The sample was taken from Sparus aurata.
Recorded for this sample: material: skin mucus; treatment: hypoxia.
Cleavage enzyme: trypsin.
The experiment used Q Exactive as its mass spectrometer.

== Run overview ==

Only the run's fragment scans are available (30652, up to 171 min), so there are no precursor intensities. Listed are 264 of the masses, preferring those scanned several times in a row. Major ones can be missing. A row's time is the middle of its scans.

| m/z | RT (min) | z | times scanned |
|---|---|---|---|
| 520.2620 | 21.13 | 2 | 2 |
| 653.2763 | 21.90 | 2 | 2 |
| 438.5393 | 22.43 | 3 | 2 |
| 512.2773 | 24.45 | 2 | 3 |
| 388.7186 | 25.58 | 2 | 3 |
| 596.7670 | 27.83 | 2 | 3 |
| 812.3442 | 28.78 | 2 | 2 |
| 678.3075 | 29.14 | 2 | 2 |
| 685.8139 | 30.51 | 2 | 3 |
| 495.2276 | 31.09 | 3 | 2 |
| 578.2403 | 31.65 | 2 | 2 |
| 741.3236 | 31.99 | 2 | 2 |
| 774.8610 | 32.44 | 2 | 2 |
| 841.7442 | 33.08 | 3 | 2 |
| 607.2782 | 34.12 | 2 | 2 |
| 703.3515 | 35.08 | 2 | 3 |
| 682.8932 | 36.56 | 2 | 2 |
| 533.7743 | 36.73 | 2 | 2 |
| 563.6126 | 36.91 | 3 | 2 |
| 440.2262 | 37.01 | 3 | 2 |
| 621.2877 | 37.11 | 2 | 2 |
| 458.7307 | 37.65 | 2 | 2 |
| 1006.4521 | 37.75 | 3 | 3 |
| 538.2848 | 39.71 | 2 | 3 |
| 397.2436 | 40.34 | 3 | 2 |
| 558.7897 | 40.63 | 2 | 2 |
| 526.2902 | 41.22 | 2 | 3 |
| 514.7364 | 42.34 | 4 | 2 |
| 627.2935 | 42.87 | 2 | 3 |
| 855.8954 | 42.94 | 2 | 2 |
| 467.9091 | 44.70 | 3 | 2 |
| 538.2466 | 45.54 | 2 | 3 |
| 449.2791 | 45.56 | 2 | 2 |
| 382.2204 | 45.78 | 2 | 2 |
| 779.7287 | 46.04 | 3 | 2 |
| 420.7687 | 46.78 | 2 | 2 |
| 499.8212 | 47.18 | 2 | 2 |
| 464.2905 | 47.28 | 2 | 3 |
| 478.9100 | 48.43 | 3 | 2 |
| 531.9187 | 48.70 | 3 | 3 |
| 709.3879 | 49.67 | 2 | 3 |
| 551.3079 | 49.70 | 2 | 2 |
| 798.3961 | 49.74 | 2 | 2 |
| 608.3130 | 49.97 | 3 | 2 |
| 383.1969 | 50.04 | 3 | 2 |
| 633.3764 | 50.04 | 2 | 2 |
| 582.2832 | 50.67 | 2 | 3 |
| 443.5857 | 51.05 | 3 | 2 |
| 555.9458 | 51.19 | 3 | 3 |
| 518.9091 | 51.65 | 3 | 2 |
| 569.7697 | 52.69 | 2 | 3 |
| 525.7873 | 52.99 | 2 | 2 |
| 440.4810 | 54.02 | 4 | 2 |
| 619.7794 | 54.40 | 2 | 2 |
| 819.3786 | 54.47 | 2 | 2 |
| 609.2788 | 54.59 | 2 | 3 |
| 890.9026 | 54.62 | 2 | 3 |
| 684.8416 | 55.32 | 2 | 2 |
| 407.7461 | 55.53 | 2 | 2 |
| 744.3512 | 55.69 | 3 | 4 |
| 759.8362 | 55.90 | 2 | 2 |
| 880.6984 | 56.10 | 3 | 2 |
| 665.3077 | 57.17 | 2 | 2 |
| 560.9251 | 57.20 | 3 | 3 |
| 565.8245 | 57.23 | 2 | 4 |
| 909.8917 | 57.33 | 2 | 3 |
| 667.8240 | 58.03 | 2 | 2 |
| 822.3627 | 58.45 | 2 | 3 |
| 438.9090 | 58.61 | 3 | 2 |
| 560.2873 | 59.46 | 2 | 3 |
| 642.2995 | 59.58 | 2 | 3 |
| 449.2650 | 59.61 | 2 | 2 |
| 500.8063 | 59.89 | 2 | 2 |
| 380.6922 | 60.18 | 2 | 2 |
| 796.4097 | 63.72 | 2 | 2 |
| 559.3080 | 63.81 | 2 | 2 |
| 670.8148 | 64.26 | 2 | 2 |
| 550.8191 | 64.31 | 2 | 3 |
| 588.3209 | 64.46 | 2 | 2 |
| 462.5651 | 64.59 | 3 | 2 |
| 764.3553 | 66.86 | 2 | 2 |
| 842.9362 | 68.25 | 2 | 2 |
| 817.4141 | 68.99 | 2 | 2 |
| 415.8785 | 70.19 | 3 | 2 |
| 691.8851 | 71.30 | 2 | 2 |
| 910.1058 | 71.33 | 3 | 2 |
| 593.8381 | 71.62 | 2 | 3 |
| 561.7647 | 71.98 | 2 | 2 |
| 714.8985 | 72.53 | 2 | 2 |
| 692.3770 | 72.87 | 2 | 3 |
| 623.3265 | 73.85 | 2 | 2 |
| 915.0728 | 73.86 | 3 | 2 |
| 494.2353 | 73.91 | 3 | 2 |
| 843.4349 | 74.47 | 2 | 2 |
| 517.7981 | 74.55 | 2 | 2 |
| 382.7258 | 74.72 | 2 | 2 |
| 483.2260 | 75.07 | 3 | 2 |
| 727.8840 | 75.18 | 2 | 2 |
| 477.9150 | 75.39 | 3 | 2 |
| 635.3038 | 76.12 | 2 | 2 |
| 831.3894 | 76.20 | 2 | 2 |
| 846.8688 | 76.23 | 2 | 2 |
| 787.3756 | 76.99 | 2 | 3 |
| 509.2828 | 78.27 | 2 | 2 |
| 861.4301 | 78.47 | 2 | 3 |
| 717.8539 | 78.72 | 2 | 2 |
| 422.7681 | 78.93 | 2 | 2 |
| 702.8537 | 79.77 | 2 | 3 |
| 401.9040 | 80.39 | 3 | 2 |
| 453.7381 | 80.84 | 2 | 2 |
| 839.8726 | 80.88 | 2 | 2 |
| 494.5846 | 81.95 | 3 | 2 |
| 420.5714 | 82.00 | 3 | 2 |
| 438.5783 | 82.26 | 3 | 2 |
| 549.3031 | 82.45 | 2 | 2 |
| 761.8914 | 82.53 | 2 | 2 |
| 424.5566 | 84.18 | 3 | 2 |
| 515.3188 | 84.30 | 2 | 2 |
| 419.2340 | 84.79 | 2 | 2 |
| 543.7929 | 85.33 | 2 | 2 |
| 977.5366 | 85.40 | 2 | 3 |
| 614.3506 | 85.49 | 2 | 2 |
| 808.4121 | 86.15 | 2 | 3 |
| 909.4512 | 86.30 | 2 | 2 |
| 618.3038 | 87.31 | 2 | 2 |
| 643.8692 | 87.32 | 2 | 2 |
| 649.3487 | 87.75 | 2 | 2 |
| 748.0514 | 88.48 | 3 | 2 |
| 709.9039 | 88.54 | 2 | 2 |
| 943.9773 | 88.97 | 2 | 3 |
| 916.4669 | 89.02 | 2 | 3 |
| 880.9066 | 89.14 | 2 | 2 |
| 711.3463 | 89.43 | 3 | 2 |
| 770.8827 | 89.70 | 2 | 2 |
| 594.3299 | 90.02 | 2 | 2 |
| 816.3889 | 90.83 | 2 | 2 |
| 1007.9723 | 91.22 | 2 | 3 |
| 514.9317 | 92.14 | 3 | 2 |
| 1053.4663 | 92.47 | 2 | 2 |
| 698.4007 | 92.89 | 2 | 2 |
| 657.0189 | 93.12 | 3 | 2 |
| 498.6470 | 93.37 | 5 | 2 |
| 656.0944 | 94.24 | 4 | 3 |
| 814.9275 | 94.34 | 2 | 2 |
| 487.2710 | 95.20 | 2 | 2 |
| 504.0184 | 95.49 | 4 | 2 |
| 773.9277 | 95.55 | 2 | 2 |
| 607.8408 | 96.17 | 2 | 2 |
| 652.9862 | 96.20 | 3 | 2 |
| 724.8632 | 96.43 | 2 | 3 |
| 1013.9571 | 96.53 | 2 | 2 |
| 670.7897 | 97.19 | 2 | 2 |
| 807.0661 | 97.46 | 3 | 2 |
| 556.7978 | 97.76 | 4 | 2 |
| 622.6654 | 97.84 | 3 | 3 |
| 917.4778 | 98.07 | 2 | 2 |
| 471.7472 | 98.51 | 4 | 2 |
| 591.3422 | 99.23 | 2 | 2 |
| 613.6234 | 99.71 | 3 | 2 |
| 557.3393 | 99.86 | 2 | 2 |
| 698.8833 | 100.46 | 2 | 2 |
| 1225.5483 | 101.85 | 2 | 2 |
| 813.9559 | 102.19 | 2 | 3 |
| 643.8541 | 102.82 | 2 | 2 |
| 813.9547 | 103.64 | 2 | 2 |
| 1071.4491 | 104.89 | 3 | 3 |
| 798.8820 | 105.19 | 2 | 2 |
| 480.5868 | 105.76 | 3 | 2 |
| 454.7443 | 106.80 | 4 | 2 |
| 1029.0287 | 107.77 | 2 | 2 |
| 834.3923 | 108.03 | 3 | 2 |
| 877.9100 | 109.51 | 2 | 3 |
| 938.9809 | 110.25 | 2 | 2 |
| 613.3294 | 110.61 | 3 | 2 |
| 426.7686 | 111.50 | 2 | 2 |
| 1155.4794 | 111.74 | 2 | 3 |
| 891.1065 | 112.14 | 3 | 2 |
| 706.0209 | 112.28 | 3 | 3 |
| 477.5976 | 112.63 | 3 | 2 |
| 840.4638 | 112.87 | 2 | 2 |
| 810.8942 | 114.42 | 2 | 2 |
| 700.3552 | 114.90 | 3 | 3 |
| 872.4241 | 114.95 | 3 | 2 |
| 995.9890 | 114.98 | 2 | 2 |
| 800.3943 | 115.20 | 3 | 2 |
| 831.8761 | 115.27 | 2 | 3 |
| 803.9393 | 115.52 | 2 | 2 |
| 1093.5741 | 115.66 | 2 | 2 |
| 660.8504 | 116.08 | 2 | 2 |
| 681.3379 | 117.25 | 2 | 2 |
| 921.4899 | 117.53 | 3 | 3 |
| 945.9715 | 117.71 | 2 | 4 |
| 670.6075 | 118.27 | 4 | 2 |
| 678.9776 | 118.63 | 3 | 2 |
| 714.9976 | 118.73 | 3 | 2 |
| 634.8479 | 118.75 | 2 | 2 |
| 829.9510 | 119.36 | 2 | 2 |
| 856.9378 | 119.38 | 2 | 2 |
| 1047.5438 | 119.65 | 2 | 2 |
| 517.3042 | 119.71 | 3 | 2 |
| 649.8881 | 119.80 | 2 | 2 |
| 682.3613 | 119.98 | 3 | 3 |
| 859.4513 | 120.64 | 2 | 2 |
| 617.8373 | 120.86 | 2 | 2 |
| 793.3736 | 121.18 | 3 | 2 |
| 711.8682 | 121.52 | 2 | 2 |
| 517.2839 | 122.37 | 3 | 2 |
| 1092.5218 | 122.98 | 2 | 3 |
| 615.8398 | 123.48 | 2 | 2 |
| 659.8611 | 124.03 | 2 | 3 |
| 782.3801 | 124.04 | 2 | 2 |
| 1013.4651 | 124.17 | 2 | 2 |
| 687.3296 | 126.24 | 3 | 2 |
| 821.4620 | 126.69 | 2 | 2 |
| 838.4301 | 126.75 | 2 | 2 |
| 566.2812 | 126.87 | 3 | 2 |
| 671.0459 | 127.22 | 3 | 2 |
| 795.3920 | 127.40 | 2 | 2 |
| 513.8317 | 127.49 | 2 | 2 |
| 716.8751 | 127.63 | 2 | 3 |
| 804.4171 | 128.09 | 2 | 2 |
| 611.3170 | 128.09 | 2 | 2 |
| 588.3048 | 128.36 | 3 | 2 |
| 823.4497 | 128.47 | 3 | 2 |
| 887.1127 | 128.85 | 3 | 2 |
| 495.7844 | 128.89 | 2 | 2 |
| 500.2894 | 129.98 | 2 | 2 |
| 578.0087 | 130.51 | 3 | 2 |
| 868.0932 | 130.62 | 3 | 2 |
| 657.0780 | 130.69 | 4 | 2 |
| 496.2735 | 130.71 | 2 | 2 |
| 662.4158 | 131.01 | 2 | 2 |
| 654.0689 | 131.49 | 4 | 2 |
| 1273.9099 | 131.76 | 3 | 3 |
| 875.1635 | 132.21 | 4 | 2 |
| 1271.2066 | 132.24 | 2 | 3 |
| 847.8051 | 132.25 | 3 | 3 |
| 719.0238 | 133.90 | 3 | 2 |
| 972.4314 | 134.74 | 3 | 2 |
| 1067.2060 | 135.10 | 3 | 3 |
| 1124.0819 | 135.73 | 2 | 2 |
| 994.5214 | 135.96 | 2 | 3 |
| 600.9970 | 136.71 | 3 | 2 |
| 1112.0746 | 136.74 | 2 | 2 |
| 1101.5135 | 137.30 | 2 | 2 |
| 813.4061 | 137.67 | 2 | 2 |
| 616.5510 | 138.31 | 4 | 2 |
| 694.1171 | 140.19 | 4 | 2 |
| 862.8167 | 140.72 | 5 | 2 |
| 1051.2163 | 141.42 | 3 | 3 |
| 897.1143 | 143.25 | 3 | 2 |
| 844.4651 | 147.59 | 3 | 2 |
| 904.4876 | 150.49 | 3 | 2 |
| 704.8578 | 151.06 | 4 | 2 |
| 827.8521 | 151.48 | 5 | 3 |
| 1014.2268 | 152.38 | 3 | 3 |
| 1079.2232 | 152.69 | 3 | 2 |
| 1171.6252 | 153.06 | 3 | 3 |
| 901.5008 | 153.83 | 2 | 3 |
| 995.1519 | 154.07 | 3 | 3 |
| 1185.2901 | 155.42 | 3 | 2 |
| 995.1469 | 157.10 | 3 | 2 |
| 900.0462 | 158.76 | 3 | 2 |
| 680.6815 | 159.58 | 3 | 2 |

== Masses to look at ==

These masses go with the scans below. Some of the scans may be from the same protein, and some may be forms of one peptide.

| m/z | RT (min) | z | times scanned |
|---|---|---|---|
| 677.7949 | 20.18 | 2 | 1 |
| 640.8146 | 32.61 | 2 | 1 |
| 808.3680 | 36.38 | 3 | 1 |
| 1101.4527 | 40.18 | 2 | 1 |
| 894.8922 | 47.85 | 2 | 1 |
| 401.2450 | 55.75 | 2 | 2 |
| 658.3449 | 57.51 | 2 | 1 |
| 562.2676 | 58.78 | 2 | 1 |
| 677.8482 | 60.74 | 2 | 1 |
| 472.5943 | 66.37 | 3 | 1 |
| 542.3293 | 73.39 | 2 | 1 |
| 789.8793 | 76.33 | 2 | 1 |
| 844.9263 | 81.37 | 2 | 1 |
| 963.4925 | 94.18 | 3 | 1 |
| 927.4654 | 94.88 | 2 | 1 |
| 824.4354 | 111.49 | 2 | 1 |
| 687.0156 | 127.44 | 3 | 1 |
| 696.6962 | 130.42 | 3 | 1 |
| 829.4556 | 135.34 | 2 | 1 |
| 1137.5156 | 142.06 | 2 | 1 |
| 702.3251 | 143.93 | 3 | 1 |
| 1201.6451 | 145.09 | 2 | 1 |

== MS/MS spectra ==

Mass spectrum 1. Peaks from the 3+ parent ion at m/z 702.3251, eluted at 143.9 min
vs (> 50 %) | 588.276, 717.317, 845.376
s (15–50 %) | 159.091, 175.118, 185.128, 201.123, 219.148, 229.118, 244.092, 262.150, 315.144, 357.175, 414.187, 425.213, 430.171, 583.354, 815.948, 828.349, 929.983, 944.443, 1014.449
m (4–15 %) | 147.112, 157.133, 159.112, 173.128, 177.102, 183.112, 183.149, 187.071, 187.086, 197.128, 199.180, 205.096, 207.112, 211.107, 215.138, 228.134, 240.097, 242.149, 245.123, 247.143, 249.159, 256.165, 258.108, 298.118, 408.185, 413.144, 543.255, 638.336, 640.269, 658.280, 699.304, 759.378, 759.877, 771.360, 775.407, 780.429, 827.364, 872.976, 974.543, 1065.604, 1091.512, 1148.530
Interpretation: EVWQDLGEGFVQEYYSR
ID confidence: 99%
Source protein: NTF2-related export protein (LOC115578888, A0A671U1T9)
Annotated peaks: y1+ at 175.118, y2+ at 262.150, y3+ at 425.213, y4+ at 588.276, y5+ at 717.317, y6+ at 845.376, y7+ at 944.443, y8+ at 1091.512, y9+ at 1148.530, b2+ at 229.118, b4+ at 543.255, b5+ at 658.280, b6+ at 771.360, b9+ at 1014.449, y2-NH3+ at 245.123, y3-NH3+ at 408.185, y5-H2O+ at 699.304, y6-H2O+ at 827.364, y6-NH3+ at 828.349, y6-H2O++ at 414.187, b2-H2O+ at 211.107, b5-H2O+ at 640.269, a2+ at 201.123, int GF-CO at 177.102, int GE at 187.071, int GF at 205.096, int FV-CO at 219.148, int VQ at 228.134, int QE-H2O at 240.097, int QD at 244.092, int FV at 247.143, int QE at 258.108, int WQ at 315.144, int QDL at 357.175, int WQD at 430.171, W immonium at 159.091

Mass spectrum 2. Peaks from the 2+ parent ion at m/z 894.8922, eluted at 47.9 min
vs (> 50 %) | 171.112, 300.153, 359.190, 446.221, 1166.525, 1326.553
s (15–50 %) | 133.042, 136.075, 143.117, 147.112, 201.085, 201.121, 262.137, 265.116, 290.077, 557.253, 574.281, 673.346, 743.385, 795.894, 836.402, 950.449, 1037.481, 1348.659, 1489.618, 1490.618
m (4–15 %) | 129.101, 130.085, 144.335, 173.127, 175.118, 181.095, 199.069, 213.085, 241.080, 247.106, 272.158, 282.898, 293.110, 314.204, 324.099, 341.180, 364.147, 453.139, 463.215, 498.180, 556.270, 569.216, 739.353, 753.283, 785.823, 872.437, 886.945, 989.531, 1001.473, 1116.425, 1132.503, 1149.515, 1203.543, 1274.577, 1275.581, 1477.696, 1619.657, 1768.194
Interpretation: VAEYC[Carbamidomethyl]ESNYVQSPDK
ID confidence: 99%
Source protein: Abl-interactor 2b (ABI2, A0A671Y3C0)
Annotated peaks: y1+ at 147.112, y2+ at 262.137, y3+ at 359.190, y4+ at 446.221, y5+ at 574.281, y6+ at 673.346, y7+ at 836.402, y8+ at 950.449, y9+ at 1037.481, y10+ at 1166.525, y11+ at 1326.553, y12+ at 1489.618, b2+ at 171.112, b3+ at 300.153, b4+ at 463.215, b9+ at 1116.425, y1-H2O+ at 129.101, y1-NH3+ at 130.085, y3-H2O+ at 341.180, y5-H2O+ at 556.270, y5-NH3+ at 557.253, a2+ at 143.117, a3+ at 272.158, int AE at 201.085, int PD at 213.085, int EY-CO at 265.116, int C[Carbamidomethyl]E at 290.077, int EY at 293.110, int YC[Carbamidomethyl] at 324.099, int AEY at 364.147, int EYC[Carbamidomethyl] at 453.139, C(cam) immonium at 133.042, Y immonium at 136.075, y12+ isotope at 1490.618

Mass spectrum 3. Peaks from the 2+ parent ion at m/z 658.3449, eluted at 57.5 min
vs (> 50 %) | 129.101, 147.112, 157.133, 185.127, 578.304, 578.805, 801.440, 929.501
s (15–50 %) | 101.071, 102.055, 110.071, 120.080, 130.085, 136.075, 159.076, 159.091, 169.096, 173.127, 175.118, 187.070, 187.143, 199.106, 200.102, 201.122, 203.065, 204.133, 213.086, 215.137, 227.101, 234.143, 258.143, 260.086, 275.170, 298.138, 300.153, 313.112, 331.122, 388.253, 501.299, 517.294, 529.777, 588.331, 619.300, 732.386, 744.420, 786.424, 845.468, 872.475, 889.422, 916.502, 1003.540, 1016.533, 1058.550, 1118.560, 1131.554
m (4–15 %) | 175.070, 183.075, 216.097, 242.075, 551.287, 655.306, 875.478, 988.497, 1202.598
Interpretation: LADSGAGGVAELAGK
ID confidence: 99%
Source protein: Drebrin (si:dkey-40c11.2, A0A671Y814)
Annotated peaks: y1+ at 147.112, y2+ at 204.133, y3+ at 275.170, y4+ at 388.253, y5+ at 517.294, y6+ at 588.331, y8+ at 744.420, y9+ at 801.440, y10+ at 872.475, y11+ at 929.501, y12+ at 1016.533, y13+ at 1131.554, y14+ at 1202.598, b2+ at 185.127, b3+ at 300.153, y1-H2O+ at 129.101, y1-NH3+ at 130.085, y3-NH3+ at 258.143, a2+ at 157.133, int AD-CO at 159.076, int DS-CO at 175.070, int AD at 187.070, int DS at 203.065, int SGA at 216.097, int DSG-H2O at 242.075, int DSG at 260.086, int ADSG at 331.122, E immonium at 102.055

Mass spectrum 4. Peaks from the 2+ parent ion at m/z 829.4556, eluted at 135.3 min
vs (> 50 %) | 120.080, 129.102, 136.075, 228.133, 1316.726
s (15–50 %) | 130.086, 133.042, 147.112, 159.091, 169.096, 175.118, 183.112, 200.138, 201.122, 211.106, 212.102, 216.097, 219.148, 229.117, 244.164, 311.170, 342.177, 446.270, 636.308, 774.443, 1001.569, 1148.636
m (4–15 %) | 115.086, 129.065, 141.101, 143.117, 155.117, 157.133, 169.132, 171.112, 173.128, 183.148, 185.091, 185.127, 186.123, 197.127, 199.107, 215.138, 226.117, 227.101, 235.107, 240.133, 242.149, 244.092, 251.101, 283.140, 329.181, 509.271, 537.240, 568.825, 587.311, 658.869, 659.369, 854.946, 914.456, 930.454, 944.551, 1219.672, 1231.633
Interpretation: NLNPAFGGLGASLTGLR
ID confidence: 99%
Source protein: Ubiquitin carboxyl-terminal hydrolase 8 (USP8, A0A671Y1Z4)
Annotated peaks: y1+ at 175.118, y4+ at 446.270, y8+ at 774.443, y10+ at 944.551, y11+ at 1001.569, y12+ at 1148.636, y13+ at 1219.672, y14+ at 1316.726, y14++ at 658.869, b2+ at 228.133, b3+ at 342.177, b2-NH3+ at 211.106, a2+ at 200.138, int GAS at 216.097, int LGA at 242.149, int NPA at 283.140, int LGAS at 329.181, F immonium at 120.080, y14++ isotope at 659.369

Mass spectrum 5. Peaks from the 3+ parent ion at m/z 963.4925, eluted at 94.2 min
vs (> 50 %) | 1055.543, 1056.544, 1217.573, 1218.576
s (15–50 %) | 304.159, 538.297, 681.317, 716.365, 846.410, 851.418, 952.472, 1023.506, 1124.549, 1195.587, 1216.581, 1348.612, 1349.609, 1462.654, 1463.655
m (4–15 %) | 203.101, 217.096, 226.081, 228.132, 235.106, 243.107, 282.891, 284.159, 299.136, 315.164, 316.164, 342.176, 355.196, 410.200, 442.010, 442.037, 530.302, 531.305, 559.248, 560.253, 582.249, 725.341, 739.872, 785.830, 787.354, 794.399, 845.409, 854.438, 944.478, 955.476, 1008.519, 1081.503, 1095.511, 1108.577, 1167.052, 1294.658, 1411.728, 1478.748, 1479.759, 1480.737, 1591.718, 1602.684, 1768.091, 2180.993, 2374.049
Interpretation: TTVNEQSIKPSGPAPSVATATGLVYDER
ID confidence: 99%
Source protein: Protein deacetylase HDAC6 (hdac6, A0A671XG12)
Annotated peaks: y2+ at 304.159, y4+ at 582.249, y5+ at 681.317, y6+ at 794.399, y7+ at 851.418, y8+ at 952.472, y9+ at 1023.506, y10+ at 1124.549, y11+ at 1195.587, y12+ at 1294.658, y14+ at 1478.748, y14++ at 739.872, y19++ at 944.478, y20++ at 1008.519, y22++ at 1108.577, b2+ at 203.101, y21-NH3++ at 1056.544, b3-H2O+ at 284.159, int TVN at 315.164, int APSV at 355.196, int PSGPA at 410.200, y14+ isotope at 1479.759

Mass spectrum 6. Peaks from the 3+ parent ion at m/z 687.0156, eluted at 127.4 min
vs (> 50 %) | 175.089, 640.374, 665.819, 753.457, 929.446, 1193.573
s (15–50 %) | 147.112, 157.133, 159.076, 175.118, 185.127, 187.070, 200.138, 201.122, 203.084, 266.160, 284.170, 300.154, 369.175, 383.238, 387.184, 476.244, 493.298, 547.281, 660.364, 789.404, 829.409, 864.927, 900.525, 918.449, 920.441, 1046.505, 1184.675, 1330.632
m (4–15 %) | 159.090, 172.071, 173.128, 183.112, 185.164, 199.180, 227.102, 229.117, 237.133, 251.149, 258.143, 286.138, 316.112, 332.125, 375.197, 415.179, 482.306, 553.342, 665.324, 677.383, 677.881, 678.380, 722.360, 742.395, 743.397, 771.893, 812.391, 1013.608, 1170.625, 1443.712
Interpretation: ADLSGMNGEGNLFLSAVVHK
ID confidence: 99%
Source protein: Leukocyte elastase inhibitor (SERPINB1, A0A671VW89)
Annotated peaks: y1+ at 147.112, y2+ at 284.170, y3+ at 383.238, y4+ at 482.306, y5+ at 553.342, y6+ at 640.374, y7+ at 753.457, y8+ at 900.525, y9+ at 1013.608, y11+ at 1184.675, b2+ at 187.070, b3+ at 300.154, b4+ at 387.184, y2-H2O+ at 266.160, b4-H2O+ at 369.175, a2+ at 159.076, int LSG at 258.143

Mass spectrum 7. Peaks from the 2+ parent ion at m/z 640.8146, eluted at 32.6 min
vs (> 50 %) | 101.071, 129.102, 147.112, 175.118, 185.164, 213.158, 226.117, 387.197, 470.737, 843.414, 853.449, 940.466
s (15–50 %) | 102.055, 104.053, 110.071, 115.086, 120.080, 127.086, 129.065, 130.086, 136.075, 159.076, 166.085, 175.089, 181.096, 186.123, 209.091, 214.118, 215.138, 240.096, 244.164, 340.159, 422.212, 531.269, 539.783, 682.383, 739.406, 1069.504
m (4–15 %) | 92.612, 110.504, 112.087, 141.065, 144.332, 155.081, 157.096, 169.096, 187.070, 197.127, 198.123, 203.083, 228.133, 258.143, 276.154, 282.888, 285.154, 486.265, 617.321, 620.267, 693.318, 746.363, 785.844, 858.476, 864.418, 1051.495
Interpretation: DSPQNGPVVPDR
ID confidence: 99%
Source protein: Ubiquitin carboxyl-terminal hydrolase 8 (USP8, A0A671Y1Z4)
Annotated peaks: y1+ at 175.118, y3+ at 387.197, y4+ at 486.265, y6+ at 682.383, y7+ at 739.406, y8+ at 853.449, y10++ at 539.783, y10-NH3++ at 531.269, Q immonium at 101.071, R-NH3 immonium at 112.087
Probably mixed in: IVEPPENVQEK (2+, m/z 641.34): y1+ at 147.112, b2+ at 213.158, y2+ at 276.154, y5+ at 617.321, y6+ at 746.363, y7+ at 843.414, y8+ at 940.466, y9+ at 1069.504

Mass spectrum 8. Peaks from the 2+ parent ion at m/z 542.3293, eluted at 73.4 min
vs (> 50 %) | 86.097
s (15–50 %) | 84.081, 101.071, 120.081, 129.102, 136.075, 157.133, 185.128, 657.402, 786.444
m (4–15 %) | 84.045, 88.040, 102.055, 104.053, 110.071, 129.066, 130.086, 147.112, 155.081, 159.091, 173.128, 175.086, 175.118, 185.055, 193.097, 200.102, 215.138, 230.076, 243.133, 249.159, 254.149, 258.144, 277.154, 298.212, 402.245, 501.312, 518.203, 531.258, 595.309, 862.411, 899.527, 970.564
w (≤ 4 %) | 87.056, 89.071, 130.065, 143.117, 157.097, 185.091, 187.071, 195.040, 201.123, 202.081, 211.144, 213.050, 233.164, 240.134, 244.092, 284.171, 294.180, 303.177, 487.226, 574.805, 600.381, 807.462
Interpretation: IALEGVVVQR
ID confidence: 99%
Source protein: General transcription factor IIF subunit 2 (GTF2F2, A0A671Y1D5)
Annotated peaks: y1+ at 175.118, y2+ at 303.177, y3+ at 402.245, y4+ at 501.312, y5+ at 600.381, y6+ at 657.402, y7+ at 786.444, y8+ at 899.527, y9+ at 970.564, b2+ at 185.128, b3+ at 298.212, a2+ at 157.133, int GV-CO at 129.102, int GV at 157.097, int EG at 187.071, int LE-CO at 215.138, int LE at 243.133, E-H2O immonium at 84.045, L/I immonium at 86.097, Q immonium at 101.071, E immonium at 102.055

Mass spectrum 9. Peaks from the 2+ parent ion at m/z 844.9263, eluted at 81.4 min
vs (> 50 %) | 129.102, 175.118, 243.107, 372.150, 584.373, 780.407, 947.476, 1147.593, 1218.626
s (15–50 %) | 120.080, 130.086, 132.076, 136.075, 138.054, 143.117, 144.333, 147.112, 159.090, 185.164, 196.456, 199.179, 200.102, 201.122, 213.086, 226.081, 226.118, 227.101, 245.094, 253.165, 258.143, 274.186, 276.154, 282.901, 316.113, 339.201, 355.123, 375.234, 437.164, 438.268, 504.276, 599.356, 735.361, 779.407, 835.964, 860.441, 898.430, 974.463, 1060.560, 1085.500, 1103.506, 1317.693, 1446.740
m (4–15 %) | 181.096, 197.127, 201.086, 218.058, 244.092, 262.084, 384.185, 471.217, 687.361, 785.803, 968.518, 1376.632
Interpretation: NQEVASLSQEVETVR
ID confidence: 99%
Source protein: Cytoskeleton-associated protein 4 (ckap4, A0A671VS35)
Annotated peaks: y1+ at 175.118, y2+ at 274.186, y3+ at 375.234, y4+ at 504.276, y7+ at 860.441, y8+ at 947.476, y9+ at 1060.560, y10+ at 1147.593, y11+ at 1218.626, y12+ at 1317.693, y13+ at 1446.740, b2+ at 243.107, b3+ at 372.150, b4+ at 471.217, b2-NH3+ at 226.081, b3-NH3+ at 355.123, int VAS at 258.143

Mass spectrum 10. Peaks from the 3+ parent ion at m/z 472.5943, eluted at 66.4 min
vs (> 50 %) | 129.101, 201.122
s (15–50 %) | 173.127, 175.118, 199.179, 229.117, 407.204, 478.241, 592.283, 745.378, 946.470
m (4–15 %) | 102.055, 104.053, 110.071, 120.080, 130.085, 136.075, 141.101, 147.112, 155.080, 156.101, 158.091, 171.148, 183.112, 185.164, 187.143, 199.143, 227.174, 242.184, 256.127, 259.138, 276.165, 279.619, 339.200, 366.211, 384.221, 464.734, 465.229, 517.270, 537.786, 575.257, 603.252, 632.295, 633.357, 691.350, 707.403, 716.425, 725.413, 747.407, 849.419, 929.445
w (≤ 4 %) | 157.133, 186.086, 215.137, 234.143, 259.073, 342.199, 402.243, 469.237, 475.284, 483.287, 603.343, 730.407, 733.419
Interpretation: DLLKPGTVNAMTR
ID confidence: 99%
Source protein: Leukocyte elastase inhibitor (SERPINB1, A0A671VW89)
Annotated peaks: y1+ at 175.118, y2+ at 276.165, y3+ at 407.204, y4+ at 478.241, y5+ at 592.283, y6+ at 691.350, y8+ at 849.419, y9+ at 946.470, y10++ at 537.786, b2+ at 229.117, b3+ at 342.199, b7+ at 725.413, y1-NH3+ at 158.091, y2-NH3+ at 259.138, y5-NH3+ at 575.257, y9-NH3+ at 929.445, y9-H2O++ at 464.734, y9-NH3++ at 465.229, b7-H2O+ at 707.403, a2+ at 201.122, int PG at 155.080, int NA at 186.086, int LL-CO at 199.179, int LL at 227.174, int LK at 242.184, int PGT at 256.127, int KPGT at 384.221, int PGTVN at 469.237, M immonium at 104.053

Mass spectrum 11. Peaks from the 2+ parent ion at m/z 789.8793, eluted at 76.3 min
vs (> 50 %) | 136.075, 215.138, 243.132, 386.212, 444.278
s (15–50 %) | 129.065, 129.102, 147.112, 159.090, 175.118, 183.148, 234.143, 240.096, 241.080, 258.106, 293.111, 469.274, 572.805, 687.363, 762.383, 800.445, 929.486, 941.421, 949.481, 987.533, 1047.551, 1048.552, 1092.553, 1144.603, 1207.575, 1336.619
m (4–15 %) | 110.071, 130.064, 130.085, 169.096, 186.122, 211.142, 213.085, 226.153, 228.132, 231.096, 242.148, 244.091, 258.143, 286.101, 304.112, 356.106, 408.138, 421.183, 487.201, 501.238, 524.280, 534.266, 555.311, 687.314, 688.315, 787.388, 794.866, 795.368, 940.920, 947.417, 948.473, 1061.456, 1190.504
Interpretation: LEEDYELNEPLSK
ID confidence: 99%
Source protein: Leukocyte elastase inhibitor (SERPINB1, A0A671VW89)
Annotated peaks: y1+ at 147.112, y2+ at 234.143, y4+ at 444.278, y6+ at 687.363, y7+ at 800.445, y8+ at 929.486, y9+ at 1092.553, y10+ at 1207.575, y11+ at 1336.619, b2+ at 243.132, b4+ at 487.201, y1-H2O+ at 129.102, y1-NH3+ at 130.085, y5-H2O+ at 555.311, a2+ at 215.138, int EDY at 408.138, Y immonium at 136.075

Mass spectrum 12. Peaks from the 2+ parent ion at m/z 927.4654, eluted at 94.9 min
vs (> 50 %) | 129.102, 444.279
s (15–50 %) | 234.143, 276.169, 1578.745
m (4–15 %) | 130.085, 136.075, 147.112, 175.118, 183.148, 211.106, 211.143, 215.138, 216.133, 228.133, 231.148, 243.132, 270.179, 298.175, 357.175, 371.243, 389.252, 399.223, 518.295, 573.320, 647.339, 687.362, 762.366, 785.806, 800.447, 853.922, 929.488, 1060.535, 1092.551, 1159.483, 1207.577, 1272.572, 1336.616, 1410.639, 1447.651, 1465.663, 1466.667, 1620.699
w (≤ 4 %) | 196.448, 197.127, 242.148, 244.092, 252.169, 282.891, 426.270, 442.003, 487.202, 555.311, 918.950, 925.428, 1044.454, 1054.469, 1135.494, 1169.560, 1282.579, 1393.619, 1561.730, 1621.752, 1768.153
Relative to scan 11, the neutral mass is about 275.17 Da heavier. The peaks in common include scan 11's y2+, y4+, y6+, y7+, y8+, y9+, y10+ and y11+. Moved by the same mass: scan 11's b2+ to 518.295 (b4+ here), b4+ to 762.366 (b6+ here).
Interpretation: FKLEEDYELNEPLSK
ID confidence: 99%
Source protein: Leukocyte elastase inhibitor (SERPINB1, A0A671VW89)
Annotated peaks: y1+ at 147.112, y2+ at 234.143, y4+ at 444.279, y5+ at 573.320, y6+ at 687.362, y7+ at 800.447, y8+ at 929.488, y9+ at 1092.551, y10+ at 1207.577, y11+ at 1336.616, y12+ at 1465.663, y13+ at 1578.745, y14++ at 853.922, b2+ at 276.169, b3+ at 389.252, b4+ at 518.295, b5+ at 647.339, b6+ at 762.366, b7+ at 925.428, b8+ at 1054.469, b11+ at 1410.639, y1-H2O+ at 129.102, y1-NH3+ at 130.085, y2-H2O+ at 216.133, y4-H2O+ at 426.270, y5-H2O+ at 555.311, y12-H2O+ at 1447.651, y13-NH3+ at 1561.730, b3-H2O+ at 371.243, b11-NH3+ at 1393.619, precursor-NH3++ at 918.950, int PL-CO at 183.148, int PL at 211.143, int LE-CO at 215.138, int LN at 228.133, int LE at 243.132, int NE at 244.092, int PLS at 298.175, int ELN at 357.175, int LEED at 487.202, Y immonium at 136.075, y12+ isotope at 1466.667
Probably mixed in: ASQSSLYANGIAYNAIDGNHANNFDR (3+, m/z 928.43): y1+ at 175.118, y9+ at 1044.454, y10+ at 1159.483, y11+ at 1272.572, y14+ at 1620.699

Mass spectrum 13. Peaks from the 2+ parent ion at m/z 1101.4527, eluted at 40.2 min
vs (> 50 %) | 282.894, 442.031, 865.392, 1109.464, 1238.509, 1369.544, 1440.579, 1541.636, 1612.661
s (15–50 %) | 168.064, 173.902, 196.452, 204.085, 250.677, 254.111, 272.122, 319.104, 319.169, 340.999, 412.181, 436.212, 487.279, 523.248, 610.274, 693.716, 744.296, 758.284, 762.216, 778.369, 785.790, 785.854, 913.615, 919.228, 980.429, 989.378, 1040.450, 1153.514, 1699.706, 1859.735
Interpretation: EAAAC[Carbamidomethyl]SATAMEEDSPASSSSSR
ID confidence: 99%
Source protein: Ubiquitin-protein ligase E3A (UBE3A, A0A671UCN4)
Annotated peaks: y4+ at 436.212, y5+ at 523.248, y6+ at 610.274, y8+ at 778.369, y9+ at 865.392, y10+ at 980.429, y11+ at 1109.464, y12+ at 1238.509, y13+ at 1369.544, y14+ at 1440.579, y15+ at 1541.636, y16+ at 1612.661, y17+ at 1699.706, y18+ at 1859.735, b3+ at 272.122, b3-H2O+ at 254.111, b8-H2O+ at 744.296, int AC[Carbamidomethyl]S at 319.104

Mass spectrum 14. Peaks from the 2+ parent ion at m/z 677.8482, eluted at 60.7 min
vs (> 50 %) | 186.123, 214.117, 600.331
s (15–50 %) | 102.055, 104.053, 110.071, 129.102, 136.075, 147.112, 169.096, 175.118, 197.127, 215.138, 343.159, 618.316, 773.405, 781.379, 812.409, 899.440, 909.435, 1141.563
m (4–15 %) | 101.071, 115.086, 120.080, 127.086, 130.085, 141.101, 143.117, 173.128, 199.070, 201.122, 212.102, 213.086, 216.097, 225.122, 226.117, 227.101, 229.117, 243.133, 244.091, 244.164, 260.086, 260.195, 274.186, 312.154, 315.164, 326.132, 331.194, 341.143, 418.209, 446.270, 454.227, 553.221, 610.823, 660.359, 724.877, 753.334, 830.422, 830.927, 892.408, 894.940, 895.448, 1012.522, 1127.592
Interpretation: NVELSPDPNEIK
ID confidence: 99%
Source protein: isopentenyl-diphosphate Delta-isomerase (IDI1, A0A671Z182)
Annotated peaks: y1+ at 147.112, y2+ at 260.195, y5+ at 600.331, y7+ at 812.409, y8+ at 899.440, y9+ at 1012.522, y10+ at 1141.563, b2+ at 214.117, b3+ at 343.159, y1-H2O+ at 129.102, y1-NH3+ at 130.085, b3-NH3+ at 326.132, a2+ at 186.123, a3+ at 315.164, int PNE at 341.143, int PNEI at 454.227, int PDPNE at 553.221, E immonium at 102.055

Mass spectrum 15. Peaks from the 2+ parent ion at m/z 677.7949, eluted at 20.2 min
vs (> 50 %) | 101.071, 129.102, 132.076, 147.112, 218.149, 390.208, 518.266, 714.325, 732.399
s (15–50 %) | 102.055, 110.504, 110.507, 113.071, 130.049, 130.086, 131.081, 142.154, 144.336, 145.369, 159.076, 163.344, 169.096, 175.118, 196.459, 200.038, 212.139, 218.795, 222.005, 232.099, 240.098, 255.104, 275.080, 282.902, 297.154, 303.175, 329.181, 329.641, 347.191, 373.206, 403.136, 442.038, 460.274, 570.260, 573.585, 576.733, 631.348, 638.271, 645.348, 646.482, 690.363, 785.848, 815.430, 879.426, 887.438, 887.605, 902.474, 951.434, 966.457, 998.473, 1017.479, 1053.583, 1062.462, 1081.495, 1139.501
Interpretation: GTDDSM[Oxidation]TLQSQR
ID confidence: 90%
Source protein: Histone deacetylase complex subunit SAP18 (SAP18, A0A671U8C4)
Annotated peaks: y1+ at 175.118, y2+ at 303.175, y3+ at 390.208, y4+ at 518.266, y5+ at 631.348, y6+ at 732.399, y7+ at 879.426, y8+ at 966.457, y9+ at 1081.495, b2+ at 159.076, y7-CH4SO+ at 815.430, a2+ at 131.081, int LQS at 329.181, Q immonium at 101.071
Probably mixed in: NC[Carbamidomethyl]QNM[Oxidation]TEIEAK (2+, m/z 677.29): y1+ at 147.112, y2+ at 218.149, b2+ at 275.080, y3+ at 347.191, b3+ at 403.136, y4+ at 460.274, y6+ at 690.363, y8+ at 951.434

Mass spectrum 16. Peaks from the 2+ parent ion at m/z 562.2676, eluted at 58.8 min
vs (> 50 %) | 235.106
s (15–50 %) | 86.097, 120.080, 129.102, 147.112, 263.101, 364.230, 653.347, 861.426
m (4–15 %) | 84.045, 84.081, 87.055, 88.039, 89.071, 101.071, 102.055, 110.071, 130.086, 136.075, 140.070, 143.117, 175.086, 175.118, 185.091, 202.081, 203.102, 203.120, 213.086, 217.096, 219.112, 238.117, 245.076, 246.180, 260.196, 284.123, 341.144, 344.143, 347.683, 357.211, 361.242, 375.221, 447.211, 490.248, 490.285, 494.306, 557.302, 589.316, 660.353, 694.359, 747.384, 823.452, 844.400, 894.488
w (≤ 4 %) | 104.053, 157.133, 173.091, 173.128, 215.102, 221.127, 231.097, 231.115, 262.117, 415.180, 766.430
Interpretation: DFNSAVDEVK
ID confidence: 99%
Source protein: PDZ and LIM domain 1 (elfin) (PDLIM1, A0A671XU00)
Annotated peaks: y1+ at 147.112, y2+ at 246.180, y3+ at 375.221, y4+ at 490.248, y5+ at 589.316, y6+ at 660.353, y7+ at 747.384, y8+ at 861.426, b2+ at 263.101, y1-H2O+ at 129.102, y1-NH3+ at 130.086, y3-H2O+ at 357.211, y8-NH3+ at 844.400, a1+ at 88.039, a2+ at 235.106, int NS at 202.081, int VD at 215.102, int DE at 245.076, int FN at 262.117, int VDE at 344.143, int AVDE at 415.180, E-H2O immonium at 84.045, K-NH3 immonium at 84.081, N immonium at 87.055, E immonium at 102.055, F immonium at 120.080
Probably mixed in: ETAGLYETLK (2+, m/z 562.80): b2+ at 231.097, y2+ at 260.196, y3+ at 361.242, y4+ at 490.285, y5+ at 653.347, y6+ at 766.430, y7+ at 823.452, y8+ at 894.488

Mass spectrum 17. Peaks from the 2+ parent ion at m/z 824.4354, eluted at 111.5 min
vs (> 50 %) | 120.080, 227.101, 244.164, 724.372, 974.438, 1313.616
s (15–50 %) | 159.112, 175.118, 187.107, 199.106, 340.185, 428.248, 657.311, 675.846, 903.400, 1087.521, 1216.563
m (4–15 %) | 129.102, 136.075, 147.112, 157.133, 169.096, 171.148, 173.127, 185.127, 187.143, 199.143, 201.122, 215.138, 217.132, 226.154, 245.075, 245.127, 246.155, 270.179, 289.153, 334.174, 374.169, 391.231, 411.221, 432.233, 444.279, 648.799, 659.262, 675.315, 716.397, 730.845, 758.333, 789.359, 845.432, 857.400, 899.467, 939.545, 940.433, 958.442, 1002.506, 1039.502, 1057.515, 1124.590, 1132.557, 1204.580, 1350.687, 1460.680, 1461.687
Interpretation: VTPPEGYDVVTVFPK
ID confidence: 99%
Source protein: PDZ and LIM domain 1 (elfin) (PDLIM1, A0A671XU00)
Annotated peaks: y1+ at 147.112, y2+ at 244.164, y3+ at 391.231, y10+ at 1124.590, y12+ at 1350.687, y12++ at 675.846, y13++ at 724.372, b2+ at 201.122, b9+ at 958.442, b10+ at 1057.515, y1-H2O+ at 129.102, y2-H2O+ at 226.154, b9-H2O+ at 940.433, b10-H2O+ at 1039.502, a2+ at 173.127, a3+ at 270.179, int PPEGYD at 659.262, F immonium at 120.080, Y immonium at 136.075
Probably mixed in: SVFPELANNNEWAR (2+, m/z 823.90): y1+ at 175.118, b2+ at 187.107, y2+ at 246.155, b3+ at 334.174, y3+ at 432.233, y5+ at 675.315, y6+ at 789.359, y7+ at 903.400, y8+ at 974.438, y9+ at 1087.521, y10+ at 1216.563, y11+ at 1313.616, y12+ at 1460.680

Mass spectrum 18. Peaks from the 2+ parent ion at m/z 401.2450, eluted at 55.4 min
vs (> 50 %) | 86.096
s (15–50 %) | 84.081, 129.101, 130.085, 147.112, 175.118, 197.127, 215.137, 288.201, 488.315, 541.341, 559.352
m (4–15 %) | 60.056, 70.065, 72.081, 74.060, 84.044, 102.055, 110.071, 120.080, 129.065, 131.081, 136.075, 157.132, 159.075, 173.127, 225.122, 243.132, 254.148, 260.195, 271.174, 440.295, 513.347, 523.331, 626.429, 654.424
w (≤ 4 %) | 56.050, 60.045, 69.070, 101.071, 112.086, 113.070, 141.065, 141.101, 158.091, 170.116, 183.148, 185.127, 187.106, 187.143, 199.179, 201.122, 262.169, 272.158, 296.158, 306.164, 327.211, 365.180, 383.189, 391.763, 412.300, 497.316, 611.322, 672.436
Interpretation: EIASLIR
ID confidence: 85%
Other possibilities: ELKGINK (10%)
Another sequence also explains some of the peaks.
Annotated peaks, taking the likeliest candidate: y1+ at 175.118, y2+ at 288.201, y4+ at 488.315, y5+ at 559.352, y6+ at 672.436, b2+ at 243.132, y1-NH3+ at 158.091, y2-NH3+ at 271.174, y5-H2O+ at 541.341, y6-H2O+ at 654.424, b2-H2O+ at 225.122, b3-H2O+ at 296.158, b4-H2O+ at 383.189, a1+ at 102.055, a2+ at 215.137, int AS-CO at 131.081, int AS-H2O at 141.065, int IA-CO at 157.132, int AS at 159.075, int SL-CO at 173.127, int IA at 185.127, int SL at 201.122, int IAS-H2O at 254.148, int IAS at 272.158, S immonium at 60.045, E-H2O immonium at 84.044, L/I immonium at 86.096, R-NH3 immonium at 112.086

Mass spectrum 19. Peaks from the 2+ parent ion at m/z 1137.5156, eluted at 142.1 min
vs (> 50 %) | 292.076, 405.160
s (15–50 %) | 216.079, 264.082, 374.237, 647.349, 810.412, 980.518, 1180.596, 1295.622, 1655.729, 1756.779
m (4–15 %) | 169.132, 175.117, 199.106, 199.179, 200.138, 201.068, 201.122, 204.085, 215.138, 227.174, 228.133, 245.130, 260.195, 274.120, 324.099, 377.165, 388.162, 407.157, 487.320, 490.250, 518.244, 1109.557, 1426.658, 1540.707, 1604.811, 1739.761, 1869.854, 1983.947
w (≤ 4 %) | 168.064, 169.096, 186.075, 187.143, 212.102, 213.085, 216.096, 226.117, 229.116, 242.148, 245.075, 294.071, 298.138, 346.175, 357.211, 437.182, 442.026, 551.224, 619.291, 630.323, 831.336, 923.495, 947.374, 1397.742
Interpretation: C[Carbamidomethyl]MLLTDNMDAEGIYC[Carbamidomethyl]LNLK
ID confidence: 99%
Source protein: Profilin (LOC115578193, A0A671WUP5)
Annotated peaks: y2+ at 260.195, y3+ at 374.237, y4+ at 487.320, y5+ at 647.349, y6+ at 810.412, y7+ at 923.495, y8+ at 980.518, y9+ at 1109.557, y10+ at 1180.596, y11+ at 1295.622, y12+ at 1426.658, y13+ at 1540.707, y14+ at 1655.729, y15+ at 1756.779, y16+ at 1869.854, b2+ at 292.076, b3+ at 405.160, b4+ at 518.244, b5+ at 619.291, y3-NH3+ at 357.211, y5-NH3+ at 630.323, y15-NH3+ at 1739.761, b7-NH3+ at 831.336, a2+ at 264.082, a3+ at 377.165, a4+ at 490.250, int LT-CO at 187.143, int LL-CO at 199.179, int LN-CO at 200.138, int LT at 215.138, int LL at 227.174, int LN at 228.133, int ML at 245.130, int C[Carbamidomethyl]L at 274.120, int YC[Carbamidomethyl] at 324.099, int C[Carbamidomethyl]LN at 388.162, int IYC[Carbamidomethyl] at 437.182, int YC[Carbamidomethyl]LN at 551.224

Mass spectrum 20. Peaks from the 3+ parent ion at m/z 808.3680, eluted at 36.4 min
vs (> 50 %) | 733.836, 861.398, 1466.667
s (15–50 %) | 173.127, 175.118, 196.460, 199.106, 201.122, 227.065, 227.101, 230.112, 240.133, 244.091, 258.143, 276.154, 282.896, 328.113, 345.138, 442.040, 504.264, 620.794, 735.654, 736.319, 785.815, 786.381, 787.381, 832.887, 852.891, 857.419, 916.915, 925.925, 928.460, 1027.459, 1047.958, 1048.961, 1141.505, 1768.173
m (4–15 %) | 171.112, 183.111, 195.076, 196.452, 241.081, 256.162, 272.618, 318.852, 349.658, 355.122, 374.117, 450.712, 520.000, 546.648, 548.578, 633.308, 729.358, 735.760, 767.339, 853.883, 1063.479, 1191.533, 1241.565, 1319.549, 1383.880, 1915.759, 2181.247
Interpretation: VTQDEEGPTPEVNGHAEEVEEK
ID confidence: 99%
Source protein: Erythrocyte membrane protein band 4.1 like 2 (EPB41L2, A0A671Y5X0)
Annotated peaks: y2+ at 276.154, y4+ at 504.264, y5+ at 633.308, y9+ at 1027.459, y10+ at 1141.505, y11++ at 620.794, y13+ at 1466.667, y13++ at 733.836, y15++ at 832.887, y16++ at 861.398, y17++ at 925.925, y19++ at 1047.958, b2+ at 201.122, y2-H2O+ at 258.143, y16-NH3++ at 852.891, y17-H2O++ at 916.915, b2-H2O+ at 183.111, a2+ at 173.127, int PT-CO at 171.112, int PT at 199.106, int PE at 227.101, int TQ at 230.112, int QD at 244.091, int TQD at 345.138, int DEE at 374.117
Probably mixed in: ETSSTETSQGQAAAAAAAGGPSGQQR (3+, m/z 807.04): y1+ at 175.118, y7+ at 729.358, y8+ at 786.381, y9+ at 857.419, y10+ at 928.460

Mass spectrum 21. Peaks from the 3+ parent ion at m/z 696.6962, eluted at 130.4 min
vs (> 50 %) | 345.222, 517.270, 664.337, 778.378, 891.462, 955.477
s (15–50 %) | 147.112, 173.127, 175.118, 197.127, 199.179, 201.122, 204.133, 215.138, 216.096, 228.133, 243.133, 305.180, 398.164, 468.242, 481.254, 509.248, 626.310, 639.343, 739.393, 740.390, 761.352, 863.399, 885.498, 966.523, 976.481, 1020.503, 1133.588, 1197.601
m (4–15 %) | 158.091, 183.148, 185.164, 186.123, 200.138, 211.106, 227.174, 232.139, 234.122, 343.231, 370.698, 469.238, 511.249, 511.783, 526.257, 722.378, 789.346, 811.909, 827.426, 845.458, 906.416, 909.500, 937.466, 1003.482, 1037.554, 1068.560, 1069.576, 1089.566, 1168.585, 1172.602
Interpretation: no peptide assigned

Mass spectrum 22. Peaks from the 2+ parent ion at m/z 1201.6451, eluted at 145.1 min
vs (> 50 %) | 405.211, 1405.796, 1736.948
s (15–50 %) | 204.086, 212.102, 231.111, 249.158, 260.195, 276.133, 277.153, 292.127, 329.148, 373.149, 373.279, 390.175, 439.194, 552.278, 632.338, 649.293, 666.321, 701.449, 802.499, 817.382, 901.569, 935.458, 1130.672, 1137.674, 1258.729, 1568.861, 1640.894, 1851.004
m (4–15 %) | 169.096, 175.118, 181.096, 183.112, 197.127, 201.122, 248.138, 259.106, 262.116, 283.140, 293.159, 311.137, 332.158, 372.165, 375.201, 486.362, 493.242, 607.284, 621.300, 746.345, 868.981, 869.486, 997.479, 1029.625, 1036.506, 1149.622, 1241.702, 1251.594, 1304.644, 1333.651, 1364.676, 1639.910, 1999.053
Interpretation: LYQFNPAYFQTQVTSQILLK
ID confidence: 99%
Source protein: Eukaryotic translation initiation factor 3 subunit K (EIF3K, A0A671WES7)
Annotated peaks: y2+ at 260.195, y3+ at 373.279, y4+ at 486.362, y6+ at 701.449, y7+ at 802.499, y8+ at 901.569, y9+ at 1029.625, y10+ at 1130.672, y11+ at 1258.729, y12+ at 1405.796, y13+ at 1568.861, y14+ at 1639.910, y15+ at 1736.948, y15++ at 868.981, y16+ at 1851.004, b2+ at 277.153, b3+ at 405.211, b4+ at 552.278, b5+ at 666.321, b8+ at 997.479, y11-NH3+ at 1241.702, b5-NH3+ at 649.293, b6-NH3+ at 746.345, b7-NH3+ at 817.382, a2+ at 249.158, int PA at 169.096, int VT-H2O at 183.112, int VT at 201.122, int NP at 212.102, int QF-CO at 248.138, int FN at 262.116, int QF at 276.133, int NPA at 283.140, int YQ at 292.127, int YF at 311.137, int PAY at 332.158, int QFN at 390.175, int YQF at 439.194, int PAYFQ at 607.284, y15++ isotope at 869.486

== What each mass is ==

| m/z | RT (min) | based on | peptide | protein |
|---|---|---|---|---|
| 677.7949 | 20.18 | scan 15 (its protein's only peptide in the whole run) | GTDDSM[Oxidation]TLQSQR | SAP18 (rests on one peptide) |
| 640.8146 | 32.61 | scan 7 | DSPQNGPVVPDR | USP8 |
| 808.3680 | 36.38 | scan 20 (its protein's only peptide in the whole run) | VTQDEEGPTPEVNGHAEEVEEK | EPB41L2 (rests on one peptide) |
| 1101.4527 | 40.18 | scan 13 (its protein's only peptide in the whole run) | EAAAC[Carbamidomethyl]SATAMEEDSPASSSSSR | UBE3A (rests on one peptide) |
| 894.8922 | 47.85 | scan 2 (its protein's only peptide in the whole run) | VAEYC[Carbamidomethyl]ESNYVQSPDK | ABI2 (rests on one peptide) |
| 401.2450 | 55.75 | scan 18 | EIASLIR | - |
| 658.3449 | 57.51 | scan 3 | LADSGAGGVAELAGK | si:dkey-40c11.2 |
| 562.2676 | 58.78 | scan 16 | DFNSAVDEVK | PDLIM1 |
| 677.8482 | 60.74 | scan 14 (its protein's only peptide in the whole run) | NVELSPDPNEIK | IDI1 (rests on one peptide) |
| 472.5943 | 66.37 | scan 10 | DLLKPGTVNAMTR | SERPINB1 |
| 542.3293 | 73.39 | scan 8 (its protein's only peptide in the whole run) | IALEGVVVQR | GTF2F2 (rests on one peptide) |
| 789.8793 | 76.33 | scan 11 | LEEDYELNEPLSK | SERPINB1 |
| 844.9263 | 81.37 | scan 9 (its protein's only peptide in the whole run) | NQEVASLSQEVETVR | ckap4 (rests on one peptide) |
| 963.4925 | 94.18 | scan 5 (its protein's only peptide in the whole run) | TTVNEQSIKPSGPAPSVATATGLVYDER | hdac6 (rests on one peptide) |
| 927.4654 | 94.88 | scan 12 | FKLEEDYELNEPLSK | SERPINB1 |
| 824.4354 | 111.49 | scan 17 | VTPPEGYDVVTVFPK | PDLIM1 |
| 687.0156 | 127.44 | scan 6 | ADLSGMNGEGNLFLSAVVHK | SERPINB1 |
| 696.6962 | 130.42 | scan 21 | unassigned | - |
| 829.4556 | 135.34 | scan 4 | NLNPAFGGLGASLTGLR | USP8 |
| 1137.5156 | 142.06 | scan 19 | C[Carbamidomethyl]MLLTDNMDAEGIYC[Carbamidomethyl]LNLK | Profilin (A0A671WUP5) |
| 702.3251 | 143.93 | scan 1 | EVWQDLGEGFVQEYYSR | NTF2-related export protein (A0A671U1T9) |
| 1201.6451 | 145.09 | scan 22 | LYQFNPAYFQTQVTSQILLK | EIF3K |

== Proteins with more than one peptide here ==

- Scans 4 and 7: 2 peptides of Ubiquitin carboxyl-terminal hydrolase 8 (USP8, A0A671Y1Z4). These scans cover residues 450-461 and 737-753 of its 1082 residues.
- Scans 6, 10, 11 and 12: 4 peptides of Leukocyte elastase inhibitor (SERPINB1, A0A671VW89). These scans cover residues 203-215, 334-348 and 360-379 of its 437 residues.
- Scans 16 and 17: 2 peptides of PDZ and LIM domain 1 (elfin) (PDLIM1, A0A671XU00). These scans cover residues 152-161 and 308-322 of its 322 residues.